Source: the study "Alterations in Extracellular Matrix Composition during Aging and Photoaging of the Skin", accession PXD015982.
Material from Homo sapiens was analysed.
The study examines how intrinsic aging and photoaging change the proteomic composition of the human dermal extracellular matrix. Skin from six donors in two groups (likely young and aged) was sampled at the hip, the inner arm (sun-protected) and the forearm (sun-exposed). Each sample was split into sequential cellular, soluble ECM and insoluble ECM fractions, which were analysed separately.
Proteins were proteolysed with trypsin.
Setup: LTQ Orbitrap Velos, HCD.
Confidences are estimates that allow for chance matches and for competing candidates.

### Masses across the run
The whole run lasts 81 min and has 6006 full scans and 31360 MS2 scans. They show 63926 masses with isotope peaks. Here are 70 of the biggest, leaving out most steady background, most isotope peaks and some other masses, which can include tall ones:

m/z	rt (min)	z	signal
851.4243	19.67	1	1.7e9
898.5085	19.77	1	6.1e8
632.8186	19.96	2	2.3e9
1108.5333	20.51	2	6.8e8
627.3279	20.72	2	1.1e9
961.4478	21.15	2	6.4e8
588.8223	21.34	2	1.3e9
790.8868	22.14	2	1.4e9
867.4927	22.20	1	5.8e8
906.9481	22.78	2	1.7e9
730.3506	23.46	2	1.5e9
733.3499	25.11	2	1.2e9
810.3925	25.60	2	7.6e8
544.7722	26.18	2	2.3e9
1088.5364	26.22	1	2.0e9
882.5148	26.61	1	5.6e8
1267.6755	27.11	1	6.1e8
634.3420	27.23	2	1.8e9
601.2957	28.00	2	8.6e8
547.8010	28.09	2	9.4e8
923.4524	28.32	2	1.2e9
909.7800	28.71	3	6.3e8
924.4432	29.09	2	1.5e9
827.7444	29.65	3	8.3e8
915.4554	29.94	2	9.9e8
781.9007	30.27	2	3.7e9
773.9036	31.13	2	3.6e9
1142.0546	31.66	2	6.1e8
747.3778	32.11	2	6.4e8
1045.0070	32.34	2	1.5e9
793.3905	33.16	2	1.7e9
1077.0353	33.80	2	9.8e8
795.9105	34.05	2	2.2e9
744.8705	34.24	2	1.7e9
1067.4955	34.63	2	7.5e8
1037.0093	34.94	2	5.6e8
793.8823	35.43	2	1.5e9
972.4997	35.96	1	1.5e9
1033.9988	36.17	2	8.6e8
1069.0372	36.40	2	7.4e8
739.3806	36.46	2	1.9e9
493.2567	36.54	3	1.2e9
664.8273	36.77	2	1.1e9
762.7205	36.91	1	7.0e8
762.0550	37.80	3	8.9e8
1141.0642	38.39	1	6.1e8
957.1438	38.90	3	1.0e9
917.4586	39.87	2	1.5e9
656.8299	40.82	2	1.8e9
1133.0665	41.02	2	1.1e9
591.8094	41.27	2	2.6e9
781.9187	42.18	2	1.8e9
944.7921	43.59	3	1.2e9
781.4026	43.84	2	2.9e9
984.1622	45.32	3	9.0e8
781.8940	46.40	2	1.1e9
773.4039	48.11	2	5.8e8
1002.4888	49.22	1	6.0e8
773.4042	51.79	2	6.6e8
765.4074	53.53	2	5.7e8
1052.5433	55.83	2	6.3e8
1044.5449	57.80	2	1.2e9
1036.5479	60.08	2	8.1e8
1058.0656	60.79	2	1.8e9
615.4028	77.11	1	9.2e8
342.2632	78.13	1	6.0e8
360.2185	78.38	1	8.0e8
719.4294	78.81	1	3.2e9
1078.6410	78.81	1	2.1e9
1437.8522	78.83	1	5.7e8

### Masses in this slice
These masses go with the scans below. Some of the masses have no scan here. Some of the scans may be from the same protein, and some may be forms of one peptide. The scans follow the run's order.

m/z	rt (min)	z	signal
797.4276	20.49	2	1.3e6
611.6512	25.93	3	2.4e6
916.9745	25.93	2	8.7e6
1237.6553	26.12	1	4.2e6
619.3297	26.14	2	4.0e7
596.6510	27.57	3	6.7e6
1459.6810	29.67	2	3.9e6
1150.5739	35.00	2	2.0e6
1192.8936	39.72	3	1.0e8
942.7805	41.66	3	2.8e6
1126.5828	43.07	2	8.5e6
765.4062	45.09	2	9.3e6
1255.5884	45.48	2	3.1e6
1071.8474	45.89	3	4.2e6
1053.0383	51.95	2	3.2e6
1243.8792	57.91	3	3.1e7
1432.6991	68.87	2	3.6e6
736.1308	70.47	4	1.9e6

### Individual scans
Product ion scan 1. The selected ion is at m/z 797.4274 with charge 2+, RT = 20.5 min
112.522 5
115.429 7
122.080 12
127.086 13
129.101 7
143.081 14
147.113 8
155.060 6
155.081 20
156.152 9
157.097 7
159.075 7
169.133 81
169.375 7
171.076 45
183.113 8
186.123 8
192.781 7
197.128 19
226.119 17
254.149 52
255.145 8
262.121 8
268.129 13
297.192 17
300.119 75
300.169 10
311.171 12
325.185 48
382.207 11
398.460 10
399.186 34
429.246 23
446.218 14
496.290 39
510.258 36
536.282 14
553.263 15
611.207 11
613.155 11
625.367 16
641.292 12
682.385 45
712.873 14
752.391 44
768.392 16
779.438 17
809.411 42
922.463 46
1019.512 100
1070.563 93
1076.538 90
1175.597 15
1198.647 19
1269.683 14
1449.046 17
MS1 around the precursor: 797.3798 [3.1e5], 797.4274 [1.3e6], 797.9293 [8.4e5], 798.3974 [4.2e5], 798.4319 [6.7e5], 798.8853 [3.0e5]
Likeliest peptide: PVGAAGAPGPHGPVGPAGK
Assignment confidence: confident
Ion assignments:
1070.563  y(12)
169.133  a(2)
254.149  b(3)
325.185  b(4)
682.385  y(8)
429.246  y(5)
1198.647  y(14)
197.128  b(2)
297.192  a(4)
226.119  internal-GAP
625.367  y(7)
1269.683  y(15)
311.171  internal-GPVG
186.123  y(2)-H2O
147.113  y(1)
129.101  y(1)-H2O

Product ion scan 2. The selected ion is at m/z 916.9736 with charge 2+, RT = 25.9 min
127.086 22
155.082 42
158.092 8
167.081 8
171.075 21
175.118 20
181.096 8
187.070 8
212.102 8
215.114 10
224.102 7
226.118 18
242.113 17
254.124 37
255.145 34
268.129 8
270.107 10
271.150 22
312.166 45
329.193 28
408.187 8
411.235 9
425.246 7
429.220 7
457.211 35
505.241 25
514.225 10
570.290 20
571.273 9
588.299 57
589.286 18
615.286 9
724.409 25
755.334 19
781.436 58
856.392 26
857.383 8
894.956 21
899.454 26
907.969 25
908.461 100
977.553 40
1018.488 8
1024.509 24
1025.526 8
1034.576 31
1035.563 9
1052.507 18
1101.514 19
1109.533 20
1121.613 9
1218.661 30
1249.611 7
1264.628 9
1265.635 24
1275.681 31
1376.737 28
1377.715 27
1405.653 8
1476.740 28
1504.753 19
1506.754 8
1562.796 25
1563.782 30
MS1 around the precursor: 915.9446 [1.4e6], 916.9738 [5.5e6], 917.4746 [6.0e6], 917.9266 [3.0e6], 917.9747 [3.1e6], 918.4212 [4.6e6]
Likeliest peptide: NRGETGPSGPVGPAGAVGPR
Assignment confidence: confident
Ion assignments:
908.461  prec-NH3++
781.436  y(9)
312.166  y(3)-NH3
155.082  internal-GP
977.553  y(11)
254.124  b(2)-NH3
457.211  b(4)
255.145  y(2)-NH3
1034.576  y(12)
1275.681  y(15)
1218.661  y(14)
1376.737  y(16)
329.193  y(3)
856.392  b(9)
1562.796  y(18)
724.409  y(8)
907.969  prec-H2O++
271.150  b(2)
127.086  internal-GP-CO
1109.533  b(12)
175.118  y(1)
1504.753  b(17)
1052.507  b(11)
226.118  internal-GPA
242.113  internal-GPS
615.286  b(6)
1121.613  y(13)
411.235  y(4)-NH3
187.070  internal-GE
158.092  y(1)-NH3
429.220  a(4)
224.102  internal-GPS-H2O

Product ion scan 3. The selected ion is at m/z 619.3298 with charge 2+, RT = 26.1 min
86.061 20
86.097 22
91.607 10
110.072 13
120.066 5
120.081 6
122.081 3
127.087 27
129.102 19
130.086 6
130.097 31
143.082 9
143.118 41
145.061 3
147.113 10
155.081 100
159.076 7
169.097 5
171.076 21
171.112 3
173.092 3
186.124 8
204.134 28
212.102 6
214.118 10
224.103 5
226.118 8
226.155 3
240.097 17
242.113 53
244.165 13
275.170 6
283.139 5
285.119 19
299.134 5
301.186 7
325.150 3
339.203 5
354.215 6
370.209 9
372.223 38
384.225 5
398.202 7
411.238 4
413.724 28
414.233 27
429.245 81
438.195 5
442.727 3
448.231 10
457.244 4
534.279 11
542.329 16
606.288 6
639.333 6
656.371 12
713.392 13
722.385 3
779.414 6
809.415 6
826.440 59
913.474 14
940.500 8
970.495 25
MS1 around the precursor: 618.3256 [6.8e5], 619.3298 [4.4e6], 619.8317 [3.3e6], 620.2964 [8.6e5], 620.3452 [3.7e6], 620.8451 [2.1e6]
Likeliest peptide: GLPGSP(ox)GNIGPAGK
Assignment confidence: fairly confident
Ion assignments:
155.081  internal-PG
429.245  y(5)
826.440  y(9)
242.113  internal-PGS
143.118  a(2)
372.223  y(4)
204.134  y(2)
413.724  y(9)++
127.087  internal-PG-CO
970.495  y(11)
86.097  imm. L/I
171.076  internal-P(ox)G
285.119  internal-P(ox)GN
129.102  y(1)-H2O
542.329  y(6)
913.474  y(10)
713.392  y(8)
656.371  y(7)
534.279  y(12)++
147.113  y(1)
448.231  y(10)-H2O++
143.082  internal-P(ox)G-CO
226.118  internal-GPA
186.124  y(2)-H2O
398.202  internal-P(ox)GNI
130.086  y(1)-NH3
354.215  y(4)-H2O
809.415  b(9)
275.170  y(3)
283.139  internal-GPAG
224.103  internal-PGS-H2O
339.203  internal-IGPA
169.097  internal-PA
457.244  y(10)++
171.112  b(2)
145.061  internal-GS

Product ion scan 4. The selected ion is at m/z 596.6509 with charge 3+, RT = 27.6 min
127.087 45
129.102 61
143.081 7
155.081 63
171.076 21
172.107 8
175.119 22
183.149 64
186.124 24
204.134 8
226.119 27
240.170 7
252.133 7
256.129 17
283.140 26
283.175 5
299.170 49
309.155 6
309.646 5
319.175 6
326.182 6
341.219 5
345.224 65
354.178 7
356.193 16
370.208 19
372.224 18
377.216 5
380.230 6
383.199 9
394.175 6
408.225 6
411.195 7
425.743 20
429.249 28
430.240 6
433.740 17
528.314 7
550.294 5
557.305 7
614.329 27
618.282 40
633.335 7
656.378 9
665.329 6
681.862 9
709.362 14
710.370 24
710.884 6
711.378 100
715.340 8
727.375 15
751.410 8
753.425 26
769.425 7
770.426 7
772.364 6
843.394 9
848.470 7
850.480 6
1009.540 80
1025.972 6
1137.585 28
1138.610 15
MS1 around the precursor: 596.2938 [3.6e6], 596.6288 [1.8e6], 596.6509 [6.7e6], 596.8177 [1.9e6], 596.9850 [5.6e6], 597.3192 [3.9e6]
Likeliest peptide: TGPIGPQGAP(ox)GKPGPDGLR
Assignment confidence: leaning
Could also be: TGPIGPQGAPGKP(ox)GPDGLR (doubtful)
Ion assignments for the leading candidate:
711.378  y(7)
1009.540  y(10)
345.224  y(3)
299.170  internal-P(ox)GK
614.329  y(6)
283.140  internal-GPQ
710.370  y(15)++
175.119  y(1)
370.208  internal-AP(ox)GK
256.129  b(3)
356.193  y(7)++
681.862  y(14)++
354.178  internal-PQGA
557.305  y(5)
252.133  internal-PGP
633.335  y(13)++
380.230  internal-KPGP
408.225  b(5)-H2O
283.175  internal-GKP
550.294  internal-PIGPQG

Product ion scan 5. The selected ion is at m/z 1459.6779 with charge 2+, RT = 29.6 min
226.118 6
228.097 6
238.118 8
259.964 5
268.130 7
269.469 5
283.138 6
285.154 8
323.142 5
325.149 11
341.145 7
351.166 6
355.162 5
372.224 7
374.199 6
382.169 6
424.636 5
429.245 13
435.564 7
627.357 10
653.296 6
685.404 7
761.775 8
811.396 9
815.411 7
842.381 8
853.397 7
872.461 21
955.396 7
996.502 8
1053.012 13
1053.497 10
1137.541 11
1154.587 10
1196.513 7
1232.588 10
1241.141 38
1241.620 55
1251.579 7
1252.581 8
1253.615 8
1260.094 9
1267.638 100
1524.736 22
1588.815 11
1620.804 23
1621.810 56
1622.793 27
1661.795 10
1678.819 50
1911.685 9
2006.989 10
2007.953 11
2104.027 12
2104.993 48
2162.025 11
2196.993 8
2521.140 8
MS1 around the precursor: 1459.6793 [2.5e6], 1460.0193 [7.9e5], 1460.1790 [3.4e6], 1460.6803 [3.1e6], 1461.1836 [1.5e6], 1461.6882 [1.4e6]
Likeliest peptide: GPTGSP(ox)GTSGPP(ox)GSAGPP(ox)GSP(ox)GPQGSTGPQGIR
Assignment confidence: doubtful
Ion assignments:
1267.638  y(13)
1621.810  y(17)
1678.819  y(18)
1524.736  y(16)
872.461  y(9)
2104.027  y(23)
325.149  internal-GPP(ox)G
627.357  y(6)
1154.587  y(12)
2006.989  y(22)
1661.795  y(18)-NH3
1260.094  y(28)++
811.396  y(17)++
238.118  b(3)-H2O
1251.579  y(28)-NH3++
268.130  internal-GPP(ox)
653.296  b(8)-H2O
382.169  b(5)-H2O
226.118  internal-PQ
355.162  internal-SGPP(ox)

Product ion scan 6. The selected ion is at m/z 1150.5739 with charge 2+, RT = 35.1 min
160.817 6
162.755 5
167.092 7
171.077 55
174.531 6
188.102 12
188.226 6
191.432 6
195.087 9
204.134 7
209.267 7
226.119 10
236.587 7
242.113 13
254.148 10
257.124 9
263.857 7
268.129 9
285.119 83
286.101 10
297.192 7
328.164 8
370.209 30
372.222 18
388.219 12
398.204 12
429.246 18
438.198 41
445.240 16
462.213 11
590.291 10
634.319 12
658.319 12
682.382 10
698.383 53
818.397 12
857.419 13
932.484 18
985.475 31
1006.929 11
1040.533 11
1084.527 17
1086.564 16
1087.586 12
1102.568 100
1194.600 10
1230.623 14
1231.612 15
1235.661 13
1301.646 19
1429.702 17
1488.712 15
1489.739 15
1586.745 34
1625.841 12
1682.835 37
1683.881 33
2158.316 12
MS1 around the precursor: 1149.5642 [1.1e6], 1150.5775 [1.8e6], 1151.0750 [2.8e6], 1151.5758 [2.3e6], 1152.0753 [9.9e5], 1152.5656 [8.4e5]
Likeliest peptide: GYP(ox)GNIGPVGAAGAP(ox)GPHGPVGP(ox)AGK
Assignment confidence: doubtful
Could also be: GYP(ox)GNIGPVGAAGAP(ox)GPHGP(ox)VGPAGK (doubtful)
Ion assignments for the leading candidate:
1102.568  y(12)
285.119  internal-P(ox)GN
698.383  y(8)
1682.835  y(20)
370.209  y(4)-H2O
1301.646  y(15)
932.484  y(10)
1429.702  y(17)
445.240  y(5)
1230.623  y(14)
242.113  internal-GAP(ox)
1625.841  y(19)
398.204  internal-P(ox)GNI
388.219  y(4)
1040.533  y(24)++
254.148  internal-GPV
268.129  internal-P(ox)GP
257.124  internal-GAAG
204.134  y(2)

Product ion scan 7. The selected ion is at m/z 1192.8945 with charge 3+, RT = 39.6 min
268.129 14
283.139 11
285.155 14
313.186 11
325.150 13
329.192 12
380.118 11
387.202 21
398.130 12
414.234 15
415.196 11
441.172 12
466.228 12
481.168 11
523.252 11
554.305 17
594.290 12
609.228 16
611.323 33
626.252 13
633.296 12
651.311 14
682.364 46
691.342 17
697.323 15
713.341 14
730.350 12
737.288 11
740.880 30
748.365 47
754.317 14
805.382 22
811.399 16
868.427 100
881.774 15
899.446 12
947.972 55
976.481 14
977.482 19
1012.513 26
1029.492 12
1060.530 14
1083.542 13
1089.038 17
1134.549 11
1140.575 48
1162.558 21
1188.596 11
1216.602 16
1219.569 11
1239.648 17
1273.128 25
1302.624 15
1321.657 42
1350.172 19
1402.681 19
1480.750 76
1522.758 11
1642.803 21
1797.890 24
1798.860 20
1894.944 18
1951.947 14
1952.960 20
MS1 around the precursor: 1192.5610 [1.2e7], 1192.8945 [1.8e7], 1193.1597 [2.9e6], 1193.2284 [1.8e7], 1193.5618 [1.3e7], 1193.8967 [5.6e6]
Likeliest peptide: unknown

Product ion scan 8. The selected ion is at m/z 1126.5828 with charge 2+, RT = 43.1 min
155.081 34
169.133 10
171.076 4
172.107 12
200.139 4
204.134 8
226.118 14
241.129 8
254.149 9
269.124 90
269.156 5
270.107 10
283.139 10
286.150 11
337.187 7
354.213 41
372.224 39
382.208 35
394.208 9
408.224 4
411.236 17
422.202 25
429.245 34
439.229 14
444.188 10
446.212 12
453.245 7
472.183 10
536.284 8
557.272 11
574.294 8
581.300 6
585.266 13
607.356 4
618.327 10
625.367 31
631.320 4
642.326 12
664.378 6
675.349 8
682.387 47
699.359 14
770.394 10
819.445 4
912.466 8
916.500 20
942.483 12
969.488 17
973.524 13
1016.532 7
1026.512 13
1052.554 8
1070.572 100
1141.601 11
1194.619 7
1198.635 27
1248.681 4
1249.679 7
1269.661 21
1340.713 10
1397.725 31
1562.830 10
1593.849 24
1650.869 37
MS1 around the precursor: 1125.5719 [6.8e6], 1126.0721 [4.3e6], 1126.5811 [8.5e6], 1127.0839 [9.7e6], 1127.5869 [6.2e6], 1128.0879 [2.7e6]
Compared with scan 1, this peptide measures about 658.31 Da heavier. The peaks in common include scan 1's y(5), y(7), y(8), y(12), y(14) and y(15). Moved by the same mass: scan 1's b(3) to 912.466 (b(10) here).
Likeliest peptide: GYPGNIGPVGAAGAPGPHGPVGPAGK
Assignment confidence: confident
Ion assignments:
1070.572  y(12)
269.124  internal-PGN
682.387  y(8)
354.213  y(4)-H2O
372.224  y(4)
1650.869  y(20)
382.208  internal-PGNI
155.081  internal-PG
429.245  y(5)
1397.725  y(17)
625.367  y(7)
1198.635  y(14)
1593.849  y(19)
1269.661  y(15)
916.500  y(10)
439.229  internal-PGNIG
226.118  internal-GAP
699.359  y(17)++
973.524  y(11)
585.266  b(6)-NH3
446.212  internal-PGPHG
1141.601  y(13)
472.183  b(5)-NH3
1340.713  y(16)
283.139  internal-GAPG
254.149  internal-GPV
204.134  y(2)
912.466  b(10)
536.284  internal-PGNIGP
1016.532  y(24)++
453.245  internal-PVGAAG
819.445  y(9)

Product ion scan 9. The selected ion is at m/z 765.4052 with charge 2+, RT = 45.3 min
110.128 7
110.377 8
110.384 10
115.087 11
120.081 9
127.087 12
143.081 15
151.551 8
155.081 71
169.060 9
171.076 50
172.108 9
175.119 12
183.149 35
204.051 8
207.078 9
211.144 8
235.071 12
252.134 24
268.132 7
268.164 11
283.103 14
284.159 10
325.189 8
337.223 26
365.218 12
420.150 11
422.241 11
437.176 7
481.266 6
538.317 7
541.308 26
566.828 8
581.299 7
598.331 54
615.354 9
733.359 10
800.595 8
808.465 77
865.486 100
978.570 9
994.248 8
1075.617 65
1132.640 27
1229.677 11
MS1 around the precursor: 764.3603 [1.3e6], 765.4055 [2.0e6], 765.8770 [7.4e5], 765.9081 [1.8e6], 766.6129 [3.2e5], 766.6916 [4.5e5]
Likeliest peptide: EGNPGPLGPIGPP(ox)GVR
Assignment confidence: leaning
Ion assignments:
865.486  y(9)
808.465  y(8)
155.081  internal-PG
1075.617  y(11)
598.331  y(6)
171.076  internal-P(ox)G
183.149  internal-PL-CO
1132.640  y(12)
541.308  y(5)
252.134  internal-PGP
143.081  internal-P(ox)G-CO
283.103  b(3)-H2O
175.119  y(1)
127.087  internal-PG-CO
365.218  internal-PGPL
422.241  internal-PGPLG
268.164  internal-GPL
1229.677  y(13)
169.060  b(2)-H2O
615.354  y(13)++
978.570  y(10)
325.189  internal-GPLG
211.144  internal-PL
566.828  y(12)++
581.299  y(6)-NH3
538.317  y(11)++
437.176  b(5)-H2O

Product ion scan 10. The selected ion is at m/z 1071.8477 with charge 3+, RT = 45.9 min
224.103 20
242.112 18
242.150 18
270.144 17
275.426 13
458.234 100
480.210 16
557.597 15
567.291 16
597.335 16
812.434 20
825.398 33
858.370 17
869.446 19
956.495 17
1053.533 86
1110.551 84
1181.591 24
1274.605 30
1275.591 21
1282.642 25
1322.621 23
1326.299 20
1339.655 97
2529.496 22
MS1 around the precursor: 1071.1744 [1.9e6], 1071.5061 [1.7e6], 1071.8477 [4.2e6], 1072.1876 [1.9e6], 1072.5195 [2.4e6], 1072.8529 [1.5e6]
Likeliest peptide: GPSGPP(ox)GP(ox)DGNKGEP(ox)GVVGAVGTAGPSGPSGLPGER
Assignment confidence: doubtful
Could also be: GPSGP(ox)P(ox)GPDGNKGEP(ox)GVVGAVGTAGPSGPSGLPGER (doubtful)
Ion assignments for the leading candidate:
458.234  y(4)
1339.655  y(15)
1053.533  y(11)
1110.551  y(12)
1282.642  y(14)
1181.591  y(13)
1322.621  y(15)-NH3
224.103  b(3)-H2O
812.434  y(8)
869.446  y(9)
242.112  b(3)
270.144  internal-P(ox)GV
956.495  y(10)

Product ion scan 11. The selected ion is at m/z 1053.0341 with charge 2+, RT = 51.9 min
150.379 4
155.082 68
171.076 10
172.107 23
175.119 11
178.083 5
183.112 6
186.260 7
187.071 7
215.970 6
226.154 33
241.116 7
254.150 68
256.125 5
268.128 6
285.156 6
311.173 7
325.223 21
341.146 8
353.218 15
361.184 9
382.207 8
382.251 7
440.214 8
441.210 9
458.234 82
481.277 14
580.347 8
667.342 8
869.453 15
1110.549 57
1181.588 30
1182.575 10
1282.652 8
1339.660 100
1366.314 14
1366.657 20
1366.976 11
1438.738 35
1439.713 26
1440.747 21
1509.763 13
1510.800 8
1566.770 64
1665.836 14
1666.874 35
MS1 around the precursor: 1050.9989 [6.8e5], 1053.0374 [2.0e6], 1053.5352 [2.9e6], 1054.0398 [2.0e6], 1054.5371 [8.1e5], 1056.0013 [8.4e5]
Likeliest peptide: GEPGVVGAVGTAGPSGPSGLPGER
Assignment confidence: confident
Ion assignments:
1339.660  y(15)
458.234  y(4)
155.082  internal-PG
254.150  internal-PGV
1566.770  y(18)
1110.549  y(12)
1438.738  y(16)
1181.588  y(13)
353.218  internal-PGVV
869.453  y(9)
481.277  internal-PGVVGA
1665.836  y(19)
1509.763  y(17)
175.119  y(1)
441.210  y(4)-NH3
361.184  y(3)
1282.652  y(14)
440.214  b(5)
667.342  b(8)
341.146  b(4)
187.071  b(2)
285.156  internal-GAVG
256.125  a(3)

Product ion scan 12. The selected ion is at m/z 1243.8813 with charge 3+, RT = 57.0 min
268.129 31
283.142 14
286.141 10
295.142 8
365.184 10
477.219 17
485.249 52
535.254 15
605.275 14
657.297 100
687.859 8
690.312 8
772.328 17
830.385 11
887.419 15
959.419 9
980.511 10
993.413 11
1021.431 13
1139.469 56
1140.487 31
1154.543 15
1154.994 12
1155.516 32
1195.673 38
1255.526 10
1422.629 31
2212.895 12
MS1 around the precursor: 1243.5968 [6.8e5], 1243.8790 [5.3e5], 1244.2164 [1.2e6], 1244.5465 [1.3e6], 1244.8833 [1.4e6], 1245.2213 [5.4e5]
Likeliest peptide: GPQGHQGPAGP(ox)PGP(ox)PGP(ox)PGPP(ox)GVSGGGYDFGYDGDFYR
Assignment confidence: doubtful
Could also be: GPQGHQGPAGPP(ox)GP(ox)PGP(ox)PGP(ox)PGVSGGGYDFGYDGDFYR (doubtful); GPQGHQGPAGP(ox)PGPP(ox)GP(ox)PGP(ox)PGVSGGGYDFGYDGDFYR (doubtful); GPQGHQGPAGP(ox)PGP(ox)PGPP(ox)GP(ox)PGVSGGGYDFGYDGDFYR (doubtful)
Ion assignments for the leading candidate:
657.297  y(5)
1139.469  y(9)
485.249  y(3)
268.129  internal-GP(ox)P
772.328  y(6)
477.219  b(5)
535.254  internal-P(ox)PGP(ox)PG
1154.543  b(13)
887.419  b(10)
283.142  b(3)
605.275  b(6)
1021.431  y(19)++
1154.994  y(22)++
830.385  b(9)
365.184  internal-PGP(ox)P

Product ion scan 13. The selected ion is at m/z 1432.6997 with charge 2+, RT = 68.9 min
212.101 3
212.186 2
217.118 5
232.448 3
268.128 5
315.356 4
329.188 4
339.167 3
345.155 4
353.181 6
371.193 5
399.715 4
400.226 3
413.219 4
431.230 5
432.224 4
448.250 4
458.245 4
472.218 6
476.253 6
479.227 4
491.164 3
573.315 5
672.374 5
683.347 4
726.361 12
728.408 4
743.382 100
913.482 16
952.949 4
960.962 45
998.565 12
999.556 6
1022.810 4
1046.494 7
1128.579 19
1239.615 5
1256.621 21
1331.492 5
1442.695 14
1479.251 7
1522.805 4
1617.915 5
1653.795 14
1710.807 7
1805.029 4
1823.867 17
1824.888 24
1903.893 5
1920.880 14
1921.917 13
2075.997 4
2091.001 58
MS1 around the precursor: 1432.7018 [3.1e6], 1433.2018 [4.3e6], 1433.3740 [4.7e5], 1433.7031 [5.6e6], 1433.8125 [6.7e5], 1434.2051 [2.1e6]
Likeliest peptide: GFTGLQGLP(ox)GPP(ox)GPNGEQGSAGIP(ox)GPFGPR
Assignment confidence: tentative
Ion assignments:
743.382  y(7)
2091.001  y(22)
960.962  y(20)++
1256.621  y(13)
1128.579  y(12)
1823.867  y(19)
913.482  y(9)
1442.695  y(15)
1653.795  y(17)
726.361  y(7)-NH3
1710.807  y(18)
476.253  b(5)
472.218  internal-P(ox)GPFG
1239.615  y(13)-NH3
268.128  internal-P(ox)GP
573.315  y(5)
1903.893  y(20)-NH3
329.188  y(3)
345.155  b(4)-H2O
458.245  b(5)-H2O
479.227  internal-PP(ox)GPN
212.101  internal-PN

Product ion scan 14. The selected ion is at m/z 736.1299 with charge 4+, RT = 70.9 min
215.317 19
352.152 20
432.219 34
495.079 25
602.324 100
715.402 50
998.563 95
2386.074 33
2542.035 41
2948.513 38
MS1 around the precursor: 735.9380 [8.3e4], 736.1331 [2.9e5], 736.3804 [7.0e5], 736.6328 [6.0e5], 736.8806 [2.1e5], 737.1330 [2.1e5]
Likeliest peptide: GPSGEAGTAGPP(ox)GTPGPQGLLGAP(ox)GILGLP(ox)GSR
Assignment confidence: doubtful
Could also be: GPSGEAGTAGPPGTP(ox)GPQGLLGAP(ox)GILGLP(ox)GSR (doubtful)
Ion assignments for the leading candidate:
602.324  y(6)
998.563  y(10)
715.402  y(7)
432.219  y(4)

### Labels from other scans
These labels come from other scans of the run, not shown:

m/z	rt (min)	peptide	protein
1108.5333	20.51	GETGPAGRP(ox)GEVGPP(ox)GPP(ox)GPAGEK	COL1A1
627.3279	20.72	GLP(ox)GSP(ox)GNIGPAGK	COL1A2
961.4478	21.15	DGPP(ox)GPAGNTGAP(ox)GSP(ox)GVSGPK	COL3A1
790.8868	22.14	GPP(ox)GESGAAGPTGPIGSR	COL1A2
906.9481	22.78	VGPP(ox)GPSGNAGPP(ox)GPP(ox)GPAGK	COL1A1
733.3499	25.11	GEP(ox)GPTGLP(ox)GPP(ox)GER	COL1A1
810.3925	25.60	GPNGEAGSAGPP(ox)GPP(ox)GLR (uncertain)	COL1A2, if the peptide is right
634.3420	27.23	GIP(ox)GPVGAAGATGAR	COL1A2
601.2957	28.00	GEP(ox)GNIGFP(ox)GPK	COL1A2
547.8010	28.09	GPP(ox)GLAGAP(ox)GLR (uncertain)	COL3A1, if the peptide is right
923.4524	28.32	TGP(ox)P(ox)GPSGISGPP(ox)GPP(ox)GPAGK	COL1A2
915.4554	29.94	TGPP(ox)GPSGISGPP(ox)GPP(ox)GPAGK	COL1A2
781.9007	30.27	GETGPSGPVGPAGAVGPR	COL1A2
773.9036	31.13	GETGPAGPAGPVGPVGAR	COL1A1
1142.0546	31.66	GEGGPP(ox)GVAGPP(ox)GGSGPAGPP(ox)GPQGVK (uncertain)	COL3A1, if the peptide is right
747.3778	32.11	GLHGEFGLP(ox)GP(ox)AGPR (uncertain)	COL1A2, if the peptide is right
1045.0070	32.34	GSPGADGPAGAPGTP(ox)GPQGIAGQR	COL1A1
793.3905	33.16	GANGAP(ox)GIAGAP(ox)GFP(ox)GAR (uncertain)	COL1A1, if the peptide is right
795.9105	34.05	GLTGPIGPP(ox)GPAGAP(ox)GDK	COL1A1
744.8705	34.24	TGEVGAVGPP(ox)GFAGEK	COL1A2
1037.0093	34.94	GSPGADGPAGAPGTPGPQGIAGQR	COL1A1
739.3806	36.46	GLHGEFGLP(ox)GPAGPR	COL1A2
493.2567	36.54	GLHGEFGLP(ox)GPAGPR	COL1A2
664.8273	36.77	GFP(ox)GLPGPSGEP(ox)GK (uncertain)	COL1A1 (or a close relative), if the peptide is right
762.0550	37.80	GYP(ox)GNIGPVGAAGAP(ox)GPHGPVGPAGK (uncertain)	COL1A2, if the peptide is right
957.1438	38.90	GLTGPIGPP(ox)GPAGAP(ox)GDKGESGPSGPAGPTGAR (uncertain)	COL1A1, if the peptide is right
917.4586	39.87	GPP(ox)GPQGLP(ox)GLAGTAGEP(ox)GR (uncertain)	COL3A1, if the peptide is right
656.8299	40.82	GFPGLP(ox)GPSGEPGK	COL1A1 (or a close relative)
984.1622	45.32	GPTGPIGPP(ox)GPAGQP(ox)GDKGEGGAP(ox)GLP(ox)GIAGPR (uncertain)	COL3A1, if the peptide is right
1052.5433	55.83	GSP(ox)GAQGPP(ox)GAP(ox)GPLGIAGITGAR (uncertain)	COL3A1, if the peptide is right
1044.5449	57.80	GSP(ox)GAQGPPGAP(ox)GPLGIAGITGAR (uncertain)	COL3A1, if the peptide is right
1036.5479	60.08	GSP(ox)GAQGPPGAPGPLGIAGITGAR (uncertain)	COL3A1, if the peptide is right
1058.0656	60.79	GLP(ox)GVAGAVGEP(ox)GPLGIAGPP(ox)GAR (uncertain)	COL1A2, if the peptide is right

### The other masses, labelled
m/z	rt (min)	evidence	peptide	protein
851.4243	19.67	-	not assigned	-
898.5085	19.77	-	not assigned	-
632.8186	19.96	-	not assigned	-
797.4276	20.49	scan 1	PVGAAGAPGPHGPVGPAGK	COL1A2
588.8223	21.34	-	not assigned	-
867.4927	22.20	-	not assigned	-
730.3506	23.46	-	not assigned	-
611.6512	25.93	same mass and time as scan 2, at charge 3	NRGETGPSGPVGPAGAVGPR	COL1A2
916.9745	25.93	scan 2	NRGETGPSGPVGPAGAVGPR	COL1A2
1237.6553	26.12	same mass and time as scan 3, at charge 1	GLPGSP(ox)GNIGPAGK	COL1A2
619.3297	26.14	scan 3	GLPGSP(ox)GNIGPAGK	COL1A2
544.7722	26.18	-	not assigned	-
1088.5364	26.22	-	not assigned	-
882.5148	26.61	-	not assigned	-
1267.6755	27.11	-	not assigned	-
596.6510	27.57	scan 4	TGPIGPQGAP(ox)GKPGPDGLR (uncertain)	COL5A1, if the peptide is right
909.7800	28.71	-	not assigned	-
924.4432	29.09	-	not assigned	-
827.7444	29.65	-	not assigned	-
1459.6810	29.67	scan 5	GPTGSP(ox)GTSGPP(ox)GSAGPP(ox)GSP(ox)GPQGSTGPQGIR (only a guess)	COL5A2, if the peptide is right
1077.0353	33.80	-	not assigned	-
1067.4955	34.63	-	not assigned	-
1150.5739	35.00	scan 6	GYP(ox)GNIGPVGAAGAP(ox)GPHGPVGP(ox)AGK (only a guess)	COL1A2, if the peptide is right
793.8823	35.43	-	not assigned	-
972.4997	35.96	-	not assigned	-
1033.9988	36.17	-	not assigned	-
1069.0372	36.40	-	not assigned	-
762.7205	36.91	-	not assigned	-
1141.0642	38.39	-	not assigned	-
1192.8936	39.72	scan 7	not assigned	-
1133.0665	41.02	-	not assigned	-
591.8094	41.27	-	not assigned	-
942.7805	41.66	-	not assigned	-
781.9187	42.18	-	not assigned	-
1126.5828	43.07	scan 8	GYPGNIGPVGAAGAPGPHGPVGPAGK	COL1A2
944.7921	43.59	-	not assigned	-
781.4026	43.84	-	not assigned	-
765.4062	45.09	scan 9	EGNPGPLGPIGPP(ox)GVR (uncertain)	COL5A2, if the peptide is right
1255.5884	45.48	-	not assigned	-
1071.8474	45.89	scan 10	GPSGPP(ox)GP(ox)DGNKGEP(ox)GVVGAVGTAGPSGPSGLPGER (only a guess)	COL1A2, if the peptide is right
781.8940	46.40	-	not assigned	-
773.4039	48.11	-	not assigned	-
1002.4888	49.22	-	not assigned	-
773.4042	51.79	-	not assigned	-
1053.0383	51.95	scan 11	GEPGVVGAVGTAGPSGPSGLPGER	COL1A2
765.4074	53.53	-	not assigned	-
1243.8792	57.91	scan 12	GPQGHQGPAGP(ox)PGP(ox)PGP(ox)PGPP(ox)GVSGGGYDFGYDGDFYR (only a guess)	COL1A2, if the peptide is right
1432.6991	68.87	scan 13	GFTGLQGLP(ox)GPP(ox)GPNGEQGSAGIP(ox)GPFGPR (only a guess)	COL5A2, if the peptide is right
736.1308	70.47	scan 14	GPSGEAGTAGPP(ox)GTPGPQGLLGAP(ox)GILGLP(ox)GSR (only a guess)	COL1A2, if the peptide is right
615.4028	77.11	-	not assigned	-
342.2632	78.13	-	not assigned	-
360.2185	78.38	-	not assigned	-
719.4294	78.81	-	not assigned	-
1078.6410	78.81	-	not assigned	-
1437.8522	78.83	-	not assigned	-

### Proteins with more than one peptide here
- Scans 1, 2, 3, 8 and 11: 5 peptides of Collagen alpha-2(I) chain (COL1A2, P08123). These scans cover residues 451-464, 622-645, 949-974 and 977-996 of its 1366 residues. Scans 6, 10, 12 and 14 may belong here too.